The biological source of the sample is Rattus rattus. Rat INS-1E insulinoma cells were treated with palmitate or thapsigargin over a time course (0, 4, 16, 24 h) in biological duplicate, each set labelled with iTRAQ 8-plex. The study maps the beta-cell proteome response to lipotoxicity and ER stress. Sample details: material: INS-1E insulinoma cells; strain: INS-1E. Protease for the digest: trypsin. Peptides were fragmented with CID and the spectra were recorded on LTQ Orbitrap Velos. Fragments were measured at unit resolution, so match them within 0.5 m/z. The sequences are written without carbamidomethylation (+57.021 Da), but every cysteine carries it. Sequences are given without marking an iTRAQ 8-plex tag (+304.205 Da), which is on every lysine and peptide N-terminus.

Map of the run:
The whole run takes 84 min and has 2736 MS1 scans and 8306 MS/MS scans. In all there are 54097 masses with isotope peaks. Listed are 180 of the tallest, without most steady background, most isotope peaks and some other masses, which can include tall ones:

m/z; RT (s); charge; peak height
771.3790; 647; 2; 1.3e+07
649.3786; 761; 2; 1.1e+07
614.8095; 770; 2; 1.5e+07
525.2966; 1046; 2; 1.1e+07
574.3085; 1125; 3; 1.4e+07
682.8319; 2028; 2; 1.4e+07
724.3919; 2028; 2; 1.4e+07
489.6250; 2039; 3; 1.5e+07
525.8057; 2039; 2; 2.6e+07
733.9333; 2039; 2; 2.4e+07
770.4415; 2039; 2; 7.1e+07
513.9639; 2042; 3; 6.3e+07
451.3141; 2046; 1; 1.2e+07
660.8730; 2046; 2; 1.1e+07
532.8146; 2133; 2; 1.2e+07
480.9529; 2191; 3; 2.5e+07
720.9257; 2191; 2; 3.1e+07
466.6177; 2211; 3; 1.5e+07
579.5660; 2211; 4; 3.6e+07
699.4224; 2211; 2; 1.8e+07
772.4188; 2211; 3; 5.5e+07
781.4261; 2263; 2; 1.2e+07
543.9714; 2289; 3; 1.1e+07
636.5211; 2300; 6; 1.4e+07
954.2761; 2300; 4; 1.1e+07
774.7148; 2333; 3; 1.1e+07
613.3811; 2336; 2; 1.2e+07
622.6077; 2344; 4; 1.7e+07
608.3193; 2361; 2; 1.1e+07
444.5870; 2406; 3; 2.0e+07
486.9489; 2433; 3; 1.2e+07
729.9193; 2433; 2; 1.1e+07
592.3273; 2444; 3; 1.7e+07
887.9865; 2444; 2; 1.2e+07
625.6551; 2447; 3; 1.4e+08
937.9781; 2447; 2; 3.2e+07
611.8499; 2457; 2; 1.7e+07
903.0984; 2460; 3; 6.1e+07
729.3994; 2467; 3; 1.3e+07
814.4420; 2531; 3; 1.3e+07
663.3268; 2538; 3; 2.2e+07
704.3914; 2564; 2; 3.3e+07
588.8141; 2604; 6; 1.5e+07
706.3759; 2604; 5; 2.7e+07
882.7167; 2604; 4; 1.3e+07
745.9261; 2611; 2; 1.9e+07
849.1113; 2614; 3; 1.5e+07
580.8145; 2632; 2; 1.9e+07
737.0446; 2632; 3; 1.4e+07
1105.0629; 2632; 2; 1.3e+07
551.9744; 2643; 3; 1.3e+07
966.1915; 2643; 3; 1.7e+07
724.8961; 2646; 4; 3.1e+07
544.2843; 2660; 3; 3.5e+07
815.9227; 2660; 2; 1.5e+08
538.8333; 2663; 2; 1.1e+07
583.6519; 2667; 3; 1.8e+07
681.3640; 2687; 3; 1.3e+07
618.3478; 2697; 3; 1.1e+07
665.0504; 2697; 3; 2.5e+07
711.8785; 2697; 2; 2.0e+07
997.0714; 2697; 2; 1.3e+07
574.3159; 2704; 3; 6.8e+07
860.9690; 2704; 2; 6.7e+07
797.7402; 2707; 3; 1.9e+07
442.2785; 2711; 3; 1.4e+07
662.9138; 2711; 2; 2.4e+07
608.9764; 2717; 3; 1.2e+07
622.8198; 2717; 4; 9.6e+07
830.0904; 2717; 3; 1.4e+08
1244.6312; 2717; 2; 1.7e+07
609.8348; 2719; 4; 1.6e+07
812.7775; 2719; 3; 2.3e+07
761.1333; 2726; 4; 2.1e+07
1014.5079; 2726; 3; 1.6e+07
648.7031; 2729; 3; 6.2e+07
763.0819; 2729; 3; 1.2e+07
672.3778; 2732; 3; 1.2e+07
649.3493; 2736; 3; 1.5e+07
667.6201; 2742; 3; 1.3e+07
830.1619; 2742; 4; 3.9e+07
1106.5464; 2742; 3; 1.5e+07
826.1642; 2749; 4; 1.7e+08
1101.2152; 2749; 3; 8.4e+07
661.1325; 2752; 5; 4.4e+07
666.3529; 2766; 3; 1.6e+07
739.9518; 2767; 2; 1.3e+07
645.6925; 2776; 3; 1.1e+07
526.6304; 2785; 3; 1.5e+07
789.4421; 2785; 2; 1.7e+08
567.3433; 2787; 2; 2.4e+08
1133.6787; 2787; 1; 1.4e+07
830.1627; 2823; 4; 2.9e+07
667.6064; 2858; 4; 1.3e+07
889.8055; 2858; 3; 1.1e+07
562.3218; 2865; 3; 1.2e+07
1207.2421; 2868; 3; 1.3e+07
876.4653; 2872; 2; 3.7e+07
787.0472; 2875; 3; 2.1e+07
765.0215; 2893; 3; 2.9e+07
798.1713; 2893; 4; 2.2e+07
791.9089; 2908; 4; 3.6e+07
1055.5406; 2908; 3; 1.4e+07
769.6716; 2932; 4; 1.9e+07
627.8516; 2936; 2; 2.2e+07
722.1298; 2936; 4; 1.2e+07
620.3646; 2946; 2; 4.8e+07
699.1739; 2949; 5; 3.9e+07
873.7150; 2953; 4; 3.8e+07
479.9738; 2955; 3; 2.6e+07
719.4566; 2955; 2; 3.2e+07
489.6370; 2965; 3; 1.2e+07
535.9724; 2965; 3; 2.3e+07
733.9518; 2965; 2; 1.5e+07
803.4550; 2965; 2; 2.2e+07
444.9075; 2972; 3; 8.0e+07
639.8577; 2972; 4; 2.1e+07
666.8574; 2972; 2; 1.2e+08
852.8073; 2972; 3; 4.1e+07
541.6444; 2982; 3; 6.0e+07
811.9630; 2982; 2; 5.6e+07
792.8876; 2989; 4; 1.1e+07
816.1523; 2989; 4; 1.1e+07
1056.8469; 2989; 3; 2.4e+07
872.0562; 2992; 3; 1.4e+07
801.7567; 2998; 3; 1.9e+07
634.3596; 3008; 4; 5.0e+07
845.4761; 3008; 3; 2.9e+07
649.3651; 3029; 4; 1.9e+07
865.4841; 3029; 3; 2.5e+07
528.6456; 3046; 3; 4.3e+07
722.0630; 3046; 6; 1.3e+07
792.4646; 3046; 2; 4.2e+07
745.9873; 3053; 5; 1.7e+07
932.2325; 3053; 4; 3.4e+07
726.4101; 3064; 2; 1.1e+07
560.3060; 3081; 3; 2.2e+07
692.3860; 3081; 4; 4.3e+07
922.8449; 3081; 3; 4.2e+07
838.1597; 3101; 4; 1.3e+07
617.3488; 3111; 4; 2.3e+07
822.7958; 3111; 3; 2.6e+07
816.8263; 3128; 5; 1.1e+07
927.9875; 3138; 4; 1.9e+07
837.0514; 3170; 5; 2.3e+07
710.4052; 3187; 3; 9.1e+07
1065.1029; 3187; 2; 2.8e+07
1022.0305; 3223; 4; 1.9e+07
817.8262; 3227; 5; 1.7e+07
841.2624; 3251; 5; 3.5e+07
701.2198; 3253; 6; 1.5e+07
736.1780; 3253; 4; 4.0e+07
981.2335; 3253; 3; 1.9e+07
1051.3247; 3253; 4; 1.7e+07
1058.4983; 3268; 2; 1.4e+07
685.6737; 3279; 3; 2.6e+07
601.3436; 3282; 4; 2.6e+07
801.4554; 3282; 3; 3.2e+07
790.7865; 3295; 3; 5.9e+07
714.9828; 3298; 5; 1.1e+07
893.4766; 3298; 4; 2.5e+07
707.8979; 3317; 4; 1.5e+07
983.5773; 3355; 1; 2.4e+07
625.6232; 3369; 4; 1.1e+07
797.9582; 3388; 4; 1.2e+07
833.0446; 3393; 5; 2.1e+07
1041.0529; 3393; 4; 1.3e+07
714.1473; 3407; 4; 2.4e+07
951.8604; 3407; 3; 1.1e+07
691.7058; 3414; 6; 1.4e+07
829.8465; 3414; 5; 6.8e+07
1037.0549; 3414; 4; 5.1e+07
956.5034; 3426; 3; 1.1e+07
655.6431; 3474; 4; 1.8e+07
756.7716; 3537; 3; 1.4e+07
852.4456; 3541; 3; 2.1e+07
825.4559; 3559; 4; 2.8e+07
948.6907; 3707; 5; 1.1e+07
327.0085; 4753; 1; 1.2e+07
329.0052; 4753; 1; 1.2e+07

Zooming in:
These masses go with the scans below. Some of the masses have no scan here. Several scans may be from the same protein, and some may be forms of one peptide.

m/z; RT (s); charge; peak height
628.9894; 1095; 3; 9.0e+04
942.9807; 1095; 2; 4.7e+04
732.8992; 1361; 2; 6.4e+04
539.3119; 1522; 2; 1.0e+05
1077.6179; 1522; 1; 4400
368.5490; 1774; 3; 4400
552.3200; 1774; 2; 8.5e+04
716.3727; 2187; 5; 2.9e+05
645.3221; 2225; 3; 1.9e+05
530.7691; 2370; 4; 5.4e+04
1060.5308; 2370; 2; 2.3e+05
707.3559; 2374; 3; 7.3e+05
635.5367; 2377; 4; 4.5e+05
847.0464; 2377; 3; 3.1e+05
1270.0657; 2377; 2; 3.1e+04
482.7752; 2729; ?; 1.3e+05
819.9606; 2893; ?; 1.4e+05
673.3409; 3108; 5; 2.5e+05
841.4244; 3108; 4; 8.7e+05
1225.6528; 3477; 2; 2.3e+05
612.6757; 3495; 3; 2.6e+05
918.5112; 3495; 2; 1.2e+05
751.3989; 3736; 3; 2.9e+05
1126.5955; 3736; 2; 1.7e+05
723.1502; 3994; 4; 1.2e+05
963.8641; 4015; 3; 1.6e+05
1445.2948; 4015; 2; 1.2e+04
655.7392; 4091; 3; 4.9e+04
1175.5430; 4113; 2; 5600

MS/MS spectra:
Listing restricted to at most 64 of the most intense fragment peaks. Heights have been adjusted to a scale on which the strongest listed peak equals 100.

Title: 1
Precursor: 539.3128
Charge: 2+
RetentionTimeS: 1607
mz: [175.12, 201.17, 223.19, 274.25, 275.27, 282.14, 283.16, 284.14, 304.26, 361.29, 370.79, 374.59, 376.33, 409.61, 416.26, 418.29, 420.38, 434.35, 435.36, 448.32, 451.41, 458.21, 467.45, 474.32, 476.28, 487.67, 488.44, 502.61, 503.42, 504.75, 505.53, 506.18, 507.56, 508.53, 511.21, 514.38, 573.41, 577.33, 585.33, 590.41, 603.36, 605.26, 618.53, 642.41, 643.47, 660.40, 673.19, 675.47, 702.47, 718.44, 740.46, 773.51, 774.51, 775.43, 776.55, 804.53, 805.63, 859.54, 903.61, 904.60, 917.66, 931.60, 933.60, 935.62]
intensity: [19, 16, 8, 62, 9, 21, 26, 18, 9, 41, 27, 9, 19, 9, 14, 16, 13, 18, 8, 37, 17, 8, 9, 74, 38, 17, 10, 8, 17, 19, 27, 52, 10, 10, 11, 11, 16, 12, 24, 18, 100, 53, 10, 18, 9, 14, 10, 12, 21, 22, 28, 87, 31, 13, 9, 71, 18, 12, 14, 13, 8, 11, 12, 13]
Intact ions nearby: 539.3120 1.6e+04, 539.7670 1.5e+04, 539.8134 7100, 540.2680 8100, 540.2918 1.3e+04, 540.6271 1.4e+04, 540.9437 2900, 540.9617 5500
Candidate: AELGEVR
Posterior probability: 0.95
Alternatives: none
Source protein: Tyrosine-protein phosphatase non-receptor type 23 (Ptpn23, F1M951, Rattus norvegicus)
Peak assignments: 175.12 y1, 274.25 y2, 376.33 b1, 573.41 y5, 590.41 a3, 618.53 b3, 675.47 b4, 702.47 y6, 804.53 b5, 805.63 b5 iso1, 903.61 b6

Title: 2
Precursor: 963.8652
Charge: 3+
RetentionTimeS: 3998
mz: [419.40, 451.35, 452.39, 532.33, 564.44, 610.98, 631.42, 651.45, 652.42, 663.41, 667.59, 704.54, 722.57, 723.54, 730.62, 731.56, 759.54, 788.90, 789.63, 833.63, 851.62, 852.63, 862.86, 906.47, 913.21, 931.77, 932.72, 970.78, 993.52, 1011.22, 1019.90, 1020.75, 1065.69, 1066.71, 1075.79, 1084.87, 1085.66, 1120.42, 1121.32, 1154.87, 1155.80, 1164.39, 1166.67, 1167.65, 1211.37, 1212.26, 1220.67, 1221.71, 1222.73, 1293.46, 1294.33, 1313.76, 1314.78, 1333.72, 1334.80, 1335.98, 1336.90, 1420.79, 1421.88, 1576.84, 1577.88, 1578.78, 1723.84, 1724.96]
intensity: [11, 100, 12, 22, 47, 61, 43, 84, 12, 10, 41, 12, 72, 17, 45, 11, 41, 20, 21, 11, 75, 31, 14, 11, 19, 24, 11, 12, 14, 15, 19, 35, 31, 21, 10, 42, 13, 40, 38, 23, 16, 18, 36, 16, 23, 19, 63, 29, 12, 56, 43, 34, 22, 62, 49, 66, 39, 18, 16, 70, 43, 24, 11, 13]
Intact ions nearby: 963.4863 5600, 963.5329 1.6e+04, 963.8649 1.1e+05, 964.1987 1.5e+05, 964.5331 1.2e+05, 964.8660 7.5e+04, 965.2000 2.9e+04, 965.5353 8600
Candidate: NLVQSM[Oxidation]QVLSGVFTDVEASLK
Posterior probability: 0.99
Alternatives: none
Source protein: Tyrosine-protein phosphatase non-receptor type 23 (Ptpn23, F1M951, Rattus norvegicus)
Peak assignments: 419.40 b1, 451.35 y1, 452.39 y1 iso1, 532.33 b2, 564.44 y2, 631.42 b3, 651.45 y3, 652.42 y3 iso1, 704.54 y4-H2O, 722.57 y4, 723.54 y4 iso1, 730.62 b11-H2O(2+), 759.54 b4, 788.90 b12(2+), 851.62 y5, 852.63 y5 iso1, 862.86 b13(2+), 913.21 b14(2+), 970.78 b15(2+), 993.52 b6, 1011.22 b16-H2O(2+), 1019.90 b16(2+), 1065.69 y7, 1066.71 y7 iso1, 1075.79 b17-H2O(2+), 1084.87 b17(2+), 1120.42 b18(2+), 1154.87 b19-H2O(2+), 1166.67 y8, 1167.65 y8 iso1, 1211.37 b20-H2O(2+), 1220.67 b8, 1221.71 b8 iso1, 1313.76 y9, 1314.78 y9 iso1, 1333.72 b9, 1334.80 b9 iso1, 1420.79 b10, 1421.88 b10 iso1, 1576.84 b12, 1577.88 b12 iso1, 1723.84 b13, 1724.96 b13 iso1

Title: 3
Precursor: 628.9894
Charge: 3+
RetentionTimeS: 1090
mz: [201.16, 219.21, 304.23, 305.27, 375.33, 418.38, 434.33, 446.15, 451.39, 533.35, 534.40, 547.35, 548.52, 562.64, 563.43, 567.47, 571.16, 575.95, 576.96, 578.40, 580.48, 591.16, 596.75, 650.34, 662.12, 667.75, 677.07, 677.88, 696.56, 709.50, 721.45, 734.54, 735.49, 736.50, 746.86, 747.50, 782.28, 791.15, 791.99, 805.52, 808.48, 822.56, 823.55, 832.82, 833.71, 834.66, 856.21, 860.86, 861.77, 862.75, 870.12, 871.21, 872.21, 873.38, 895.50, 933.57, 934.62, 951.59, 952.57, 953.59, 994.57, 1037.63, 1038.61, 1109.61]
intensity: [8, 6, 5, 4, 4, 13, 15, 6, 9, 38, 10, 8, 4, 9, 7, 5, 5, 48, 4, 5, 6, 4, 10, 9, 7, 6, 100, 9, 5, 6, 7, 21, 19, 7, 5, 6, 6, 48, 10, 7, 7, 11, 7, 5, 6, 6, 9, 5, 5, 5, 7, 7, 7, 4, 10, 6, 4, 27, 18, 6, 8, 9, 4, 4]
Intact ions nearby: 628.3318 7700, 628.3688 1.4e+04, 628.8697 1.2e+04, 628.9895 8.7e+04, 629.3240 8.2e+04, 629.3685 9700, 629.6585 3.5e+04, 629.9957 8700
Candidate: LDSDRVSSASSTAER
Posterior probability: 0.99
Alternatives: none
Source protein: Afadin (Afdn, O35889, Rattus norvegicus)
Peak assignments: 304.23 y2, 375.33 y3, 418.38 b1, 533.35 b2, 534.40 b2 iso1, 575.95 y11(2+), 650.34 y6, 662.12 b10(2+), 677.07 y13(2+), 721.45 y7, 734.54 y14(2+), 791.15 b13(2+), 808.48 y8, 856.21 b14(2+), 895.50 y9, 994.57 y10

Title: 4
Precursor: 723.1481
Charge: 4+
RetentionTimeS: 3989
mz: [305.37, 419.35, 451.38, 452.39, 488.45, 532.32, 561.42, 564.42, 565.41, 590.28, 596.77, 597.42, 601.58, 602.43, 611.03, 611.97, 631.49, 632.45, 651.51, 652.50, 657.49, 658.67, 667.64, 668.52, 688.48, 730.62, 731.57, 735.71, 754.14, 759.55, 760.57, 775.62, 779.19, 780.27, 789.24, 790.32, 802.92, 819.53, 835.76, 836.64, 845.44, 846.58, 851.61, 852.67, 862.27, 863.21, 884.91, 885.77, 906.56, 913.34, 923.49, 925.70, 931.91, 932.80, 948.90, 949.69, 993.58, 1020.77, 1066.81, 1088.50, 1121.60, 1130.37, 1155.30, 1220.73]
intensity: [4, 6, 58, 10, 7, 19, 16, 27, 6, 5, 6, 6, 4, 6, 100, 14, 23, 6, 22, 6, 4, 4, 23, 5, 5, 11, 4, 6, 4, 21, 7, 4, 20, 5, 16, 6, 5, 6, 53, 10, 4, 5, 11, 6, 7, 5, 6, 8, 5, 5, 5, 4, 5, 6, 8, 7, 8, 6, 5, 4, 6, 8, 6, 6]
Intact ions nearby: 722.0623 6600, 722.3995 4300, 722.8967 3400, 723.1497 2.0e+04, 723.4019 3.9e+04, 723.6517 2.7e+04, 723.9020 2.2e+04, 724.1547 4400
The same neutral mass as scan 2, at another charge and at about the same time. The peaks in common include that scan's b4, b6, b8, b12(2+), y1, y2, y3 and y5.
Candidate: NLVQSM[Oxidation]QVLSGVFTDVEASLK
Posterior probability: 0.99
Alternatives: none
Source protein: Tyrosine-protein phosphatase non-receptor type 23 (Ptpn23, F1M951, Rattus norvegicus)
Peak assignments: 419.35 b1, 451.38 y1, 452.39 y1 iso1, 532.32 b2, 561.42 b7(2+), 564.42 y2, 565.41 y2 iso1, 611.03 b8(2+), 631.49 b3, 632.45 b3 iso1, 651.51 y3, 652.50 y3 iso1, 667.64 b9(2+), 730.62 b11-H2O(2+), 735.71 y11(2+), 759.55 b4, 760.57 b4 iso1, 779.19 y12(2+), 789.24 b12(2+), 835.76 y13(2+), 846.58 b5, 851.61 y5, 852.67 y5 iso1, 948.90 y15(2+), 993.58 b6, 1130.37 y18(2+), 1220.73 b8

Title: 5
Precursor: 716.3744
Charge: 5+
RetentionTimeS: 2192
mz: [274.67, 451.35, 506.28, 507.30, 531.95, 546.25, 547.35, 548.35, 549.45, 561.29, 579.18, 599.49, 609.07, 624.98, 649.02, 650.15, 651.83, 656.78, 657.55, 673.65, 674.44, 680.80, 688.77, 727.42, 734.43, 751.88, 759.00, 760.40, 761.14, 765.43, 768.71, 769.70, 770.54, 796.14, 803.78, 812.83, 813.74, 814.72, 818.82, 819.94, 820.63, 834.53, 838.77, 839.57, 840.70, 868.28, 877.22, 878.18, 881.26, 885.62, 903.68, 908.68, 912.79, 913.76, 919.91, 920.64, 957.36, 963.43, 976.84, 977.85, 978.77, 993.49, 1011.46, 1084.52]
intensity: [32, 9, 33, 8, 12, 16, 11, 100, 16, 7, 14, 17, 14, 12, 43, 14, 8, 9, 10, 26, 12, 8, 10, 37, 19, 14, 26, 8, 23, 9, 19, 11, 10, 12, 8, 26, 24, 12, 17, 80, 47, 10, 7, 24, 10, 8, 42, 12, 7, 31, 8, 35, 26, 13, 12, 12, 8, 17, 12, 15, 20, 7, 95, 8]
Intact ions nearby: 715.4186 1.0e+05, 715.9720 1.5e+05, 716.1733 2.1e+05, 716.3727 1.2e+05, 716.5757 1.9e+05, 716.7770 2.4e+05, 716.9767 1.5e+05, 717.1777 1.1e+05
Candidate: SNPSENEEKEAQSQLVKADEM[Oxidation]QR picked at isotope +2
Posterior probability: 0.55
Alternatives: SN[Deamidated]PSENEEKEAQSQLVKADEM[Oxidation]QR picked at isotope +1, probability 0.30; SNPSENEEKEAQ[Deamidated]SQLVKADEM[Oxidation]QR picked at isotope +1, probability 0.05
Deamidation and a 13C precursor both add about 1 Da.
Source protein: DnaJ homolog subfamily C member 3 (Dnajc3, Q9R0T3, Rattus norvegicus)
Peak assignments (first sequence): 506.28 b2, 507.30 b2 iso1, 561.29 y4-H2O, 579.18 y4, 599.49 y7(2+), 649.02 y8(2+), 651.83 y14(3+), 765.43 y6, 812.83 y11(2+) or b9(2+), 838.77 y16(3+), 877.22 y12(2+) or b10(2+), 912.79 y13(2+) or b11(2+), 976.84 b12(2+) or y14(2+), 1084.52 b14(2+)

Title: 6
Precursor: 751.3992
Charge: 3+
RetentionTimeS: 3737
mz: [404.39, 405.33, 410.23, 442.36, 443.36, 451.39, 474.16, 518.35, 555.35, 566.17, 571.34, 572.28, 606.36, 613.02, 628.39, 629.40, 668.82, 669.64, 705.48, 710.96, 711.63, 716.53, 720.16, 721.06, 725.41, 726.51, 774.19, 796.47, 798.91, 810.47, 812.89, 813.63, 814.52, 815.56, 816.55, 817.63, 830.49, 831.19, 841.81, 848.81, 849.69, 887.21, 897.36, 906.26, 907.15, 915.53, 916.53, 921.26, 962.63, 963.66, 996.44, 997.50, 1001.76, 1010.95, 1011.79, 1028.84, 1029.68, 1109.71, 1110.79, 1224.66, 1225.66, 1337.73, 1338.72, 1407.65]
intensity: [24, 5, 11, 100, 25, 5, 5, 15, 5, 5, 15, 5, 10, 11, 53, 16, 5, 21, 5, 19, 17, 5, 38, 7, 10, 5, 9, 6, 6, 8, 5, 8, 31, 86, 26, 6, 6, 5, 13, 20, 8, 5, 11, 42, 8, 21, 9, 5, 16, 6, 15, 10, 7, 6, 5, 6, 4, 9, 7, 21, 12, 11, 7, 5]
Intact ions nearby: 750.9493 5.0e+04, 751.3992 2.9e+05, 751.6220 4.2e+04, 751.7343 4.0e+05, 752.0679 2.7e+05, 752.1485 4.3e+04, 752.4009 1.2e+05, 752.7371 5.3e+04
Candidate: VNPTVFFDITADGEPLGR
Posterior probability: 0.99
Alternatives: none
Source protein: Peptidyl-prolyl cis-trans isomerase A (Ppia, P10111, Rattus norvegicus)
Peak assignments: 404.39 b1, 405.33 b1 iso1, 442.36 y4, 443.36 y4 iso1, 518.35 b2, 571.34 y5, 613.02 b8(2+), 628.39 y6, 629.40 y6 iso1, 669.64 b9(2+), 716.53 b4, 720.16 b10(2+), 725.41 y7-H2O, 726.51 y7-H2O iso1, 796.47 y8-H2O, 810.47 y15-H2O(2+), 814.52 y8, 815.56 b5, 816.55 b5 iso1, 841.81 b13(2+), 906.26 b14(2+), 915.53 y9, 916.53 y9 iso1, 962.63 b6, 963.66 b6 iso1, 1109.71 b7, 1110.79 b7 iso1, 1224.66 b8, 1225.66 b8 iso1, 1337.73 b9, 1338.72 b9 iso1

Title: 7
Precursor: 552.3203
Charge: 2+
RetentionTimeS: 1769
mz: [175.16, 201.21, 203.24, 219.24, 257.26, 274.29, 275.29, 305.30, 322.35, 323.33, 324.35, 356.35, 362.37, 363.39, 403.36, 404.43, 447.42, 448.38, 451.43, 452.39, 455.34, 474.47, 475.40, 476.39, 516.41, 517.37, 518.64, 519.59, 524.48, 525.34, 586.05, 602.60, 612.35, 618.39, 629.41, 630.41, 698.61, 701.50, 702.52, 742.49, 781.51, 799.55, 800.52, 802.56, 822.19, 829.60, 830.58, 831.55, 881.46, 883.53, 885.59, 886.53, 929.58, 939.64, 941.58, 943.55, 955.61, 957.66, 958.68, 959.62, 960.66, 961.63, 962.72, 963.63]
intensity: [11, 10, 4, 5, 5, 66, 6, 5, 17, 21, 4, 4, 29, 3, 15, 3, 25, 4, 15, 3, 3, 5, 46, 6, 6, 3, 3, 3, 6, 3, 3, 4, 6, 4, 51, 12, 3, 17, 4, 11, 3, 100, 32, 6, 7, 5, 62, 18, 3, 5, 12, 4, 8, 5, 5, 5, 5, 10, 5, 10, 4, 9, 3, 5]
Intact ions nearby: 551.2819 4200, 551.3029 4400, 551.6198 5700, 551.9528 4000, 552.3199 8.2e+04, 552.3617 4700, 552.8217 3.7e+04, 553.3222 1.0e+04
Candidate: GLPEEVR
Posterior probability: 0.90
Alternatives: none
Source protein: PR domain zinc finger protein 2 (Prdm2, Q63755, Rattus norvegicus) (or a close relative)
Peak assignments: 175.16 y1, 257.26 y2-NH3, 274.29 y2, 362.37 b1, 363.39 b1 iso1, 403.36 y3, 404.43 y3 iso1, 447.42 a2, 475.40 b2, 476.39 b2 iso1, 612.35 y5-NH3, 629.41 y5, 630.41 y5 iso1, 701.50 b4, 702.52 b4 iso1, 742.49 y6, 802.56 a5, 830.58 b5, 831.55 b5 iso1, 929.58 b6

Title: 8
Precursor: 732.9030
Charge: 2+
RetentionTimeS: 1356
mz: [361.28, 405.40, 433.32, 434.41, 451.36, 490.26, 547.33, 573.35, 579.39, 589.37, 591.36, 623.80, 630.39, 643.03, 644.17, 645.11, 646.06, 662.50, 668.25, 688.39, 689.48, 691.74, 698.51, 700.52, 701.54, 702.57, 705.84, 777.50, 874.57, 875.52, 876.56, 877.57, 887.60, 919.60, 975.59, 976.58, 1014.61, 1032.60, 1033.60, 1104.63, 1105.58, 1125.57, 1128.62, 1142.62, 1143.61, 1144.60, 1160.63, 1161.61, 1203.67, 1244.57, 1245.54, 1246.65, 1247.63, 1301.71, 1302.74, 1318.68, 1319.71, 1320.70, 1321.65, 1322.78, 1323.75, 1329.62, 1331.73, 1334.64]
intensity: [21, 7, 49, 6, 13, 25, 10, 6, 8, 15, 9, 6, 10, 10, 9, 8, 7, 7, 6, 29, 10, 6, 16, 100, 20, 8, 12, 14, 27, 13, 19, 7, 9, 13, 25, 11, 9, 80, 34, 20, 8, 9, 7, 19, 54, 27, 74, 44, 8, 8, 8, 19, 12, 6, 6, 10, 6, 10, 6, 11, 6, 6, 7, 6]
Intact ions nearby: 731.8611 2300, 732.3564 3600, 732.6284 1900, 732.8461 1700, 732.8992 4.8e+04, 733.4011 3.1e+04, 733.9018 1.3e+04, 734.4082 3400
Candidate: QGTGEVVEVSR
Posterior probability: 0.99
Alternatives: none
Source protein: Caspase recruitment domain family, member 6 (Card6, D3ZVT3, Rattus norvegicus)
Peak assignments: 361.28 y3, 405.40 a1, 433.32 b1, 434.41 b1 iso1, 490.26 y4 or b2, 573.35 b3-H2O, 589.37 y5, 591.36 b3, 630.39 b4-H2O, 688.39 y6, 689.48 y6 iso1, 777.50 b5, 874.57 y8, 875.52 y8 iso1, 876.56 b6, 877.57 b6 iso1, 975.59 y9 or b7, 1014.61 y10-H2O, 1032.60 y10, 1033.60 y10 iso1, 1104.63 b8, 1105.58 b8 iso1, 1203.67 b9

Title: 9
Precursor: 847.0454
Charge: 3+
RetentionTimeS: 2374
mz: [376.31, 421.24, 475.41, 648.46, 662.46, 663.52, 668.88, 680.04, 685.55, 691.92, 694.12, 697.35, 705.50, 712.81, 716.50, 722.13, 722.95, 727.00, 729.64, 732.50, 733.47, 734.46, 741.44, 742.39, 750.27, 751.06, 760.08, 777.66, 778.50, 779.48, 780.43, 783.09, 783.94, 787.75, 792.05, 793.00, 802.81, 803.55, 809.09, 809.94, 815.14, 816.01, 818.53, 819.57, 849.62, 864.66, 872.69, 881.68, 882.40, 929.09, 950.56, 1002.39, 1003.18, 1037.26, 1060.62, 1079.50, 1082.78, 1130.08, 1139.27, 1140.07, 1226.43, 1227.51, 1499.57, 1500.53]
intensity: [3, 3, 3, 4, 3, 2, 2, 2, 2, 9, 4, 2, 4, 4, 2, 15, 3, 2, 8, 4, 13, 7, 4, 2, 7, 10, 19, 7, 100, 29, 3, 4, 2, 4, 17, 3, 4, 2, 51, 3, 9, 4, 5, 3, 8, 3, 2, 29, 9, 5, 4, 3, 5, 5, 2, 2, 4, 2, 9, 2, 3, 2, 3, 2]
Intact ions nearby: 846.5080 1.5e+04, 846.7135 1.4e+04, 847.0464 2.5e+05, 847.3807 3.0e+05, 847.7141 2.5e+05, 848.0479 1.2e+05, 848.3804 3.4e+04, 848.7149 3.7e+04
Candidate: AVSTDPPHHDHNDEFCLM[Oxidation]P
Posterior probability: 0.99
Alternatives: none
Source protein: Protein BEX1-like (Bex1, A0A096MIT8, Rattus norvegicus)
Peak assignments: 475.41 b2, 722.13 y18(3+) or b16(3+), 760.08 b17(3+), 778.50 b5, 779.48 b5 iso1, 809.09 b18(3+), 864.66 b13(2+), 881.68 y14(2+), 929.09 b14(2+), 1002.39 b15(2+), 1139.27 b17(2+)

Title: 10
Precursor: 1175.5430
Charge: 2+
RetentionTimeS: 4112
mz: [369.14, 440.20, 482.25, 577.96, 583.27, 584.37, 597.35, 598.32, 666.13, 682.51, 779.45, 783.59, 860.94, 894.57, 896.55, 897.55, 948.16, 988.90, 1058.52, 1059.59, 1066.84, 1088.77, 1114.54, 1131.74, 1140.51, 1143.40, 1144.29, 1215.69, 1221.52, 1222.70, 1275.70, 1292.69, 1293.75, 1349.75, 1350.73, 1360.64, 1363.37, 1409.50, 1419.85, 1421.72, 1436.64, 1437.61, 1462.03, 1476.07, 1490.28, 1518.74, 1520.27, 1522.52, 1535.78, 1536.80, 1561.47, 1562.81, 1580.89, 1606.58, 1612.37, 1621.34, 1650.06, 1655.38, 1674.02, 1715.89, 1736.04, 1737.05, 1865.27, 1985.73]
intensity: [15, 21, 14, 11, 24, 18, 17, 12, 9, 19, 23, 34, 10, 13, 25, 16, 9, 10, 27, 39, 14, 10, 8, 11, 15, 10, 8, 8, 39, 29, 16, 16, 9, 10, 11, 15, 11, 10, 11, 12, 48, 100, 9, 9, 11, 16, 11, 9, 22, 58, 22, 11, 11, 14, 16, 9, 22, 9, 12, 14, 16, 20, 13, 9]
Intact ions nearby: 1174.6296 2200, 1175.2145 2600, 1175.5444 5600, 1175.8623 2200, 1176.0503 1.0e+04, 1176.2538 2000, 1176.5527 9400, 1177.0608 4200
Candidate: none found

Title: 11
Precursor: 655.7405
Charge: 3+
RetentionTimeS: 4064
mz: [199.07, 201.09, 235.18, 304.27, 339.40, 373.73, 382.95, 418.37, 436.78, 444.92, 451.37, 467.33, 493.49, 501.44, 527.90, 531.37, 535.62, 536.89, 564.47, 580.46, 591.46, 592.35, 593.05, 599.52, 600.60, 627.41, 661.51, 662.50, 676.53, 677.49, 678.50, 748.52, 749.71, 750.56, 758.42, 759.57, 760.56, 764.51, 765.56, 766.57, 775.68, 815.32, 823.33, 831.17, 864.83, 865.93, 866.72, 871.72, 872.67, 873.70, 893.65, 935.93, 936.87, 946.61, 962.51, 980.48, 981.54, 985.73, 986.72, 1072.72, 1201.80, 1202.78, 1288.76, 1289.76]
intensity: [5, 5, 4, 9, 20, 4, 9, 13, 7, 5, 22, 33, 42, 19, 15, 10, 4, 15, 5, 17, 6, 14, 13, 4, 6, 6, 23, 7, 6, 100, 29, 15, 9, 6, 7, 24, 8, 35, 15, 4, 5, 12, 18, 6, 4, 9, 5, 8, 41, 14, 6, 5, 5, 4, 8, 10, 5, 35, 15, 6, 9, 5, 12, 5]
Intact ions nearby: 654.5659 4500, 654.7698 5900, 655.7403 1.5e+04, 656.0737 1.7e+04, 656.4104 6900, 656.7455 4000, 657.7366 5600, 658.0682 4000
Candidate: IILDLISESP[Oxidation]IK
Posterior probability: 0.70
Alternatives: none
Source protein: Heterogeneous nuclear ribonucleoprotein K (Hnrnpk, P61980, Rattus norvegicus), if the peptide is right
Peak assignments: 339.40 y3(2+), 382.95 y4(2+), 418.37 b1, 451.37 y1, 493.49 b6(2+), 527.90 b7-H2O(2+), 531.37 b2, 536.89 b7(2+), 564.47 y2, 592.35 b8-H2O(2+), 661.51 y9(2+), 677.49 y3, 678.50 y3 iso1, 759.57 b4, 760.56 b4 iso1, 764.51 y4, 765.56 y4 iso1, 872.67 b5, 873.70 b5 iso1, 893.65 y5, 980.48 y6, 981.54 y6 iso1, 985.73 b6, 986.72 b6 iso1, 1072.72 b7, 1201.80 b8, 1202.78 b8 iso1, 1288.76 b9, 1289.76 b9 iso1

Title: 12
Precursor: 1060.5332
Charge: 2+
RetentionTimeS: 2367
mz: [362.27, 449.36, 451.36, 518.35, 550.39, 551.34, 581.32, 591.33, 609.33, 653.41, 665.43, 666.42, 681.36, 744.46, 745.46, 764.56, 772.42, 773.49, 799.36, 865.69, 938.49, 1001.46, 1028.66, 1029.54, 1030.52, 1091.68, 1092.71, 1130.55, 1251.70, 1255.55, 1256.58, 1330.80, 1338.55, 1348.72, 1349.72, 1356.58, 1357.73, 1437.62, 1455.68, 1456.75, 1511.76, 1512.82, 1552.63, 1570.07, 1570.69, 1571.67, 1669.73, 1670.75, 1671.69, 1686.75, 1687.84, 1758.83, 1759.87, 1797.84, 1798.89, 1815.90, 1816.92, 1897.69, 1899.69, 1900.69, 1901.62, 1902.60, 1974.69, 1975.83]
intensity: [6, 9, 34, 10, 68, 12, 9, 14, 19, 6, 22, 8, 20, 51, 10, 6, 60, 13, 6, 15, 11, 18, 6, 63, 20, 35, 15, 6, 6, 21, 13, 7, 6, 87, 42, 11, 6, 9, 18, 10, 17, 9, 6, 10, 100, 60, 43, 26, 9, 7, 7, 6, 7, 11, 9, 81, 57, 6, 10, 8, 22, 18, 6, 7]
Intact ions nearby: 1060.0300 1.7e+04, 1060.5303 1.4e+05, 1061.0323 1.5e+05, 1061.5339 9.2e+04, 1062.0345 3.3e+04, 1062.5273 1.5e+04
Candidate: GSCYPCPETVDVK
Posterior probability: 0.99
Alternatives: none
Source protein: Nuclear transcription factor, X-box binding-like 1 (Nfxl1, F1LNF3, Rattus norvegicus)
Peak assignments: 362.27 b1, 449.36 b2, 451.36 y1, 550.39 y2, 551.34 y2 iso1, 581.32 a3, 591.33 b3-H2O, 609.33 b3, 665.43 y3, 666.42 y3 iso1, 744.46 a4, 764.56 y4, 772.42 b4, 773.49 b4 iso1, 865.69 y5, 1001.46 a6, 1029.54 b6, 1030.52 b6 iso1, 1091.68 y7, 1092.71 y7 iso1, 1251.70 y8, 1255.55 b8, 1256.58 b8 iso1, 1330.80 y9-H2O, 1338.55 b9-H2O, 1348.72 y9, 1349.72 y9 iso1, 1356.58 b9, 1357.73 b9 iso1, 1437.62 b10-H2O, 1455.68 b10, 1456.75 b10 iso1, 1511.76 y10, 1512.82 y10 iso1, 1552.63 b11-H2O, 1570.69 b11, 1571.67 b11 iso1, 1669.73 b12, 1670.75 b12 iso1, 1758.83 y12, 1759.87 y12 iso1

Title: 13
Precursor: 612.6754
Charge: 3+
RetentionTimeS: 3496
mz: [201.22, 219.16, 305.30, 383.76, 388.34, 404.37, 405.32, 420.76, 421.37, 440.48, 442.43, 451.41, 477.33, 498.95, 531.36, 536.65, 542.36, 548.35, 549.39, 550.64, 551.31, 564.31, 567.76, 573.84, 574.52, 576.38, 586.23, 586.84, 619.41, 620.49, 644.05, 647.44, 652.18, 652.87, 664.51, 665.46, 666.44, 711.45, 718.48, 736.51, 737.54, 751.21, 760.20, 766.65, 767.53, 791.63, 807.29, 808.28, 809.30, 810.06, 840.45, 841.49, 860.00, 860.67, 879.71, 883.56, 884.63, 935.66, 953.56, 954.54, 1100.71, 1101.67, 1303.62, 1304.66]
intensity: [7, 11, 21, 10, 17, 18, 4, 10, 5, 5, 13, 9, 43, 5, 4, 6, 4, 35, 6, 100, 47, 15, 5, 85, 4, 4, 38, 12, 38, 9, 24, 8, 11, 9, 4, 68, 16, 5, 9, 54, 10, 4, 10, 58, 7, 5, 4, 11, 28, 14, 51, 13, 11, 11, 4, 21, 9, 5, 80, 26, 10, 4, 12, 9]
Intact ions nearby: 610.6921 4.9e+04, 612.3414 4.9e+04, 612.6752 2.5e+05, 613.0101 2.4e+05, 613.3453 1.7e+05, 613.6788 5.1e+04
Candidate: VCFELFADKV
Posterior probability: 0.99
Alternatives: none
Source protein: Peptidyl-prolyl cis-trans isomerase A (Ppia, P10111, Rattus norvegicus)
Peak assignments: 404.37 b1, 405.32 b1 iso1, 420.76 b4(2+), 442.43 y5(2+), 477.33 b5(2+), 498.95 y6(2+), 550.64 b6(2+) or y2, 564.31 b2, 586.23 b7(2+), 644.05 b8(2+), 647.44 y3-H2O, 665.46 y3, 666.44 y3 iso1, 711.45 b3, 718.48 y4-H2O, 736.51 y4, 737.54 y4 iso1, 840.45 b4, 841.49 b4 iso1, 860.00 b9(2+), 883.56 y5, 884.63 y5 iso1, 953.56 b5, 954.54 b5 iso1, 1100.71 b6, 1101.67 b6 iso1

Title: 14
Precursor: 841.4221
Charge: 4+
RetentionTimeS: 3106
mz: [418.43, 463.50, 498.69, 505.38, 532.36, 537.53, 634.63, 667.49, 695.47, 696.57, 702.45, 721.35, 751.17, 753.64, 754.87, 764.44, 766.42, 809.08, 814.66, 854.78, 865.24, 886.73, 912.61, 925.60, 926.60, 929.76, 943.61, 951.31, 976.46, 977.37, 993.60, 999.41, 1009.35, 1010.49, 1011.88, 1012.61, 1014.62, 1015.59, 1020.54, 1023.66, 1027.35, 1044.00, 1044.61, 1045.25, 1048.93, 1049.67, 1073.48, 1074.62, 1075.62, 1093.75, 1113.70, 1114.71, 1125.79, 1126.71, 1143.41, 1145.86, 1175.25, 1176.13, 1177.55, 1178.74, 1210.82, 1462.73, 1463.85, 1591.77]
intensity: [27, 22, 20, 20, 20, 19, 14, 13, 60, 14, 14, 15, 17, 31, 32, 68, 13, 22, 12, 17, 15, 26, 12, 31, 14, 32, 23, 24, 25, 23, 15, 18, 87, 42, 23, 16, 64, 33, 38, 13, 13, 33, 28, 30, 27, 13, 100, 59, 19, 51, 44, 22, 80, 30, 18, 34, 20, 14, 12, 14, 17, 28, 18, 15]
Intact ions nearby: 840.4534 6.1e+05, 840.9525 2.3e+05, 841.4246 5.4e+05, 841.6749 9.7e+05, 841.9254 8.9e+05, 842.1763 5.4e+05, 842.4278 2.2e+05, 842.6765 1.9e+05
Candidate: LGGYFTAVYADEHEKPPLM[Oxidation]EEEGR
Posterior probability: 0.99
Alternatives: none
Source protein: Zinc finger protein 462 (Zfp462, A0ABK0LIX2, Rattus norvegicus)
Peak assignments: 418.43 b1, 532.36 b3, 537.53 y9(2+), 634.63 y13(3+), 667.49 a4, 695.47 b4, 696.57 b4 iso1, 753.64 y10(2+), 764.44 b15(3+), 766.42 y6, 865.24 b13(2+), 886.73 y12(2+), 925.60 b6-H2O, 926.60 b6-H2O iso1, 929.76 b14(2+), 943.61 b6, 951.31 y13(2+), 976.46 y8, 1014.62 b7, 1015.59 b7 iso1, 1044.00 y15(2+), 1073.48 y9, 1074.62 y9 iso1, 1113.70 b8, 1114.71 b8 iso1, 1125.79 y16(2+), 1145.86 b15(2+), 1175.25 y17(2+), 1210.82 y18(2+), 1462.73 b11, 1463.85 b11 iso1, 1591.77 b12

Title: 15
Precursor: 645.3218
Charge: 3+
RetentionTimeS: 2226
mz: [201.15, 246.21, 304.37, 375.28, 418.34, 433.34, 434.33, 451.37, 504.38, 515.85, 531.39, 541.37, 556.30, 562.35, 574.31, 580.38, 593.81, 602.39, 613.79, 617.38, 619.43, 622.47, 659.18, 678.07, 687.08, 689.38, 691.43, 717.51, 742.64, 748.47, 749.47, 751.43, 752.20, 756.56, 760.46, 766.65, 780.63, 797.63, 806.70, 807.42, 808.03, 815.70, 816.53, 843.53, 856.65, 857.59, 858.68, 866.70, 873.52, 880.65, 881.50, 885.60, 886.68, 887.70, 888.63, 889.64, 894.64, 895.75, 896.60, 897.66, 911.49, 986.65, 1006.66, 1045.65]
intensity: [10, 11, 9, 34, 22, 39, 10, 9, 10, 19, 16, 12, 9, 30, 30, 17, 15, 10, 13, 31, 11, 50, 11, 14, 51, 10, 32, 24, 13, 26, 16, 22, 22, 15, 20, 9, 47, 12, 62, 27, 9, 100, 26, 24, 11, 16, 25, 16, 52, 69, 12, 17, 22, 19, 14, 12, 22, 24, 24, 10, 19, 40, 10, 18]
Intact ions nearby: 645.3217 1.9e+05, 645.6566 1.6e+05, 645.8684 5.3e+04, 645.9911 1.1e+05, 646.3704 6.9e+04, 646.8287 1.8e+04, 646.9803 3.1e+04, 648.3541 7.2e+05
Candidate: QEEGYYSRLEAER
Posterior probability: 0.99
Alternatives: none
Source protein: Afadin (Afdn, O35889, Rattus norvegicus)
Peak assignments: 375.28 y3, 433.34 b1, 434.33 b1 iso1, 504.38 y4, 562.35 b2, 593.81 y9(2+), 617.38 y5, 622.47 y10(2+), 687.08 y11(2+), 691.43 b3, 748.47 b4, 749.47 b4 iso1, 751.43 y12(2+), 780.63 b10(2+), 815.70 b11(2+), 843.53 y7-NH3, 880.65 b12(2+), 911.49 b5

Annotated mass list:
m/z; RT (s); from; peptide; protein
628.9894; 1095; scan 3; LDSDRVSSASSTAER; Afdn
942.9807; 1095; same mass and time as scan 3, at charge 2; LDSDRVSSASSTAER; Afdn
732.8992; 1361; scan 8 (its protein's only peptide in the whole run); QGTGEVVEVSR; Card6 (rests on one peptide)
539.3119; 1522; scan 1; AELGEVR; Ptpn23
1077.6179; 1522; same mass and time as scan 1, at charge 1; AELGEVR; Ptpn23
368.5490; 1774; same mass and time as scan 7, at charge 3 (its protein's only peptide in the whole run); GLPEEVR; Prdm2 (or a close relative) (rests on one peptide)
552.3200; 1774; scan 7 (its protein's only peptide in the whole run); GLPEEVR; Prdm2 (or a close relative) (rests on one peptide)
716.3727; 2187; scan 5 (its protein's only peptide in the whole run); SNPSENEEKEAQSQLVKADEM[Oxidation]QR picked at isotope +2 (uncertain); Dnajc3 (rests on one peptide)
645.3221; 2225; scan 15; QEEGYYSRLEAER; Afdn
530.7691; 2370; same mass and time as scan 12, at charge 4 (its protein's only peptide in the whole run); GSCYPCPETVDVK; Nfxl1 (rests on one peptide)
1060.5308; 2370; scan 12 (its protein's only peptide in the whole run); GSCYPCPETVDVK; Nfxl1 (rests on one peptide)
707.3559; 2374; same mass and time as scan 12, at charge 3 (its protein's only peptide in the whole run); GSCYPCPETVDVK; Nfxl1 (rests on one peptide)
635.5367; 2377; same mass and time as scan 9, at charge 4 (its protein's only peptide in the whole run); AVSTDPPHHDHNDEFCLM[Oxidation]P; Bex1 (rests on one peptide)
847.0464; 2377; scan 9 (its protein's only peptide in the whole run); AVSTDPPHHDHNDEFCLM[Oxidation]P; Bex1 (rests on one peptide)
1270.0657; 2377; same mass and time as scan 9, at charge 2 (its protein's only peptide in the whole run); AVSTDPPHHDHNDEFCLM[Oxidation]P; Bex1 (rests on one peptide)
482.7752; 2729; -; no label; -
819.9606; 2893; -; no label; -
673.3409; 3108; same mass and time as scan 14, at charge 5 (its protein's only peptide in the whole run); LGGYFTAVYADEHEKPPLM[Oxidation]EEEGR; Zfp462 (rests on one peptide)
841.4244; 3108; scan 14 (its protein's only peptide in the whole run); LGGYFTAVYADEHEKPPLM[Oxidation]EEEGR; Zfp462 (rests on one peptide)
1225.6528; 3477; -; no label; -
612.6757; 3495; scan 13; VCFELFADKV; Ppia
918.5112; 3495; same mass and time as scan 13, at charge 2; VCFELFADKV; Ppia
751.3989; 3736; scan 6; VNPTVFFDITADGEPLGR; Ppia
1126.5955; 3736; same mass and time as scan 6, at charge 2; VNPTVFFDITADGEPLGR; Ppia
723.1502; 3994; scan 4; NLVQSM[Oxidation]QVLSGVFTDVEASLK; Ptpn23
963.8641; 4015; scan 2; NLVQSM[Oxidation]QVLSGVFTDVEASLK; Ptpn23
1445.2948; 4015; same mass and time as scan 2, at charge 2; NLVQSM[Oxidation]QVLSGVFTDVEASLK; Ptpn23
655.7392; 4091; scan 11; IILDLISESP[Oxidation]IK (uncertain); Hnrnpk, if the peptide is right
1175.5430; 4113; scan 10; no label; -

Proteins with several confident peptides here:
- Scans 1, 2 and 4: 2 peptides of Tyrosine-protein phosphatase non-receptor type 23 (Ptpn23, F1M951, Rattus norvegicus). These scans cover residues 437-457 and 491-497 of its 1666 residues.
- Scans 3 and 15: 2 peptides of Afadin (Afdn, O35889, Rattus norvegicus). These scans cover residues 555-569 and 1657-1669 of its 1829 residues.
- Scans 6 and 13: 2 peptides of Peptidyl-prolyl cis-trans isomerase A (Ppia, P10111, Rattus norvegicus). These scans cover residues 2-29 of its 164 residues.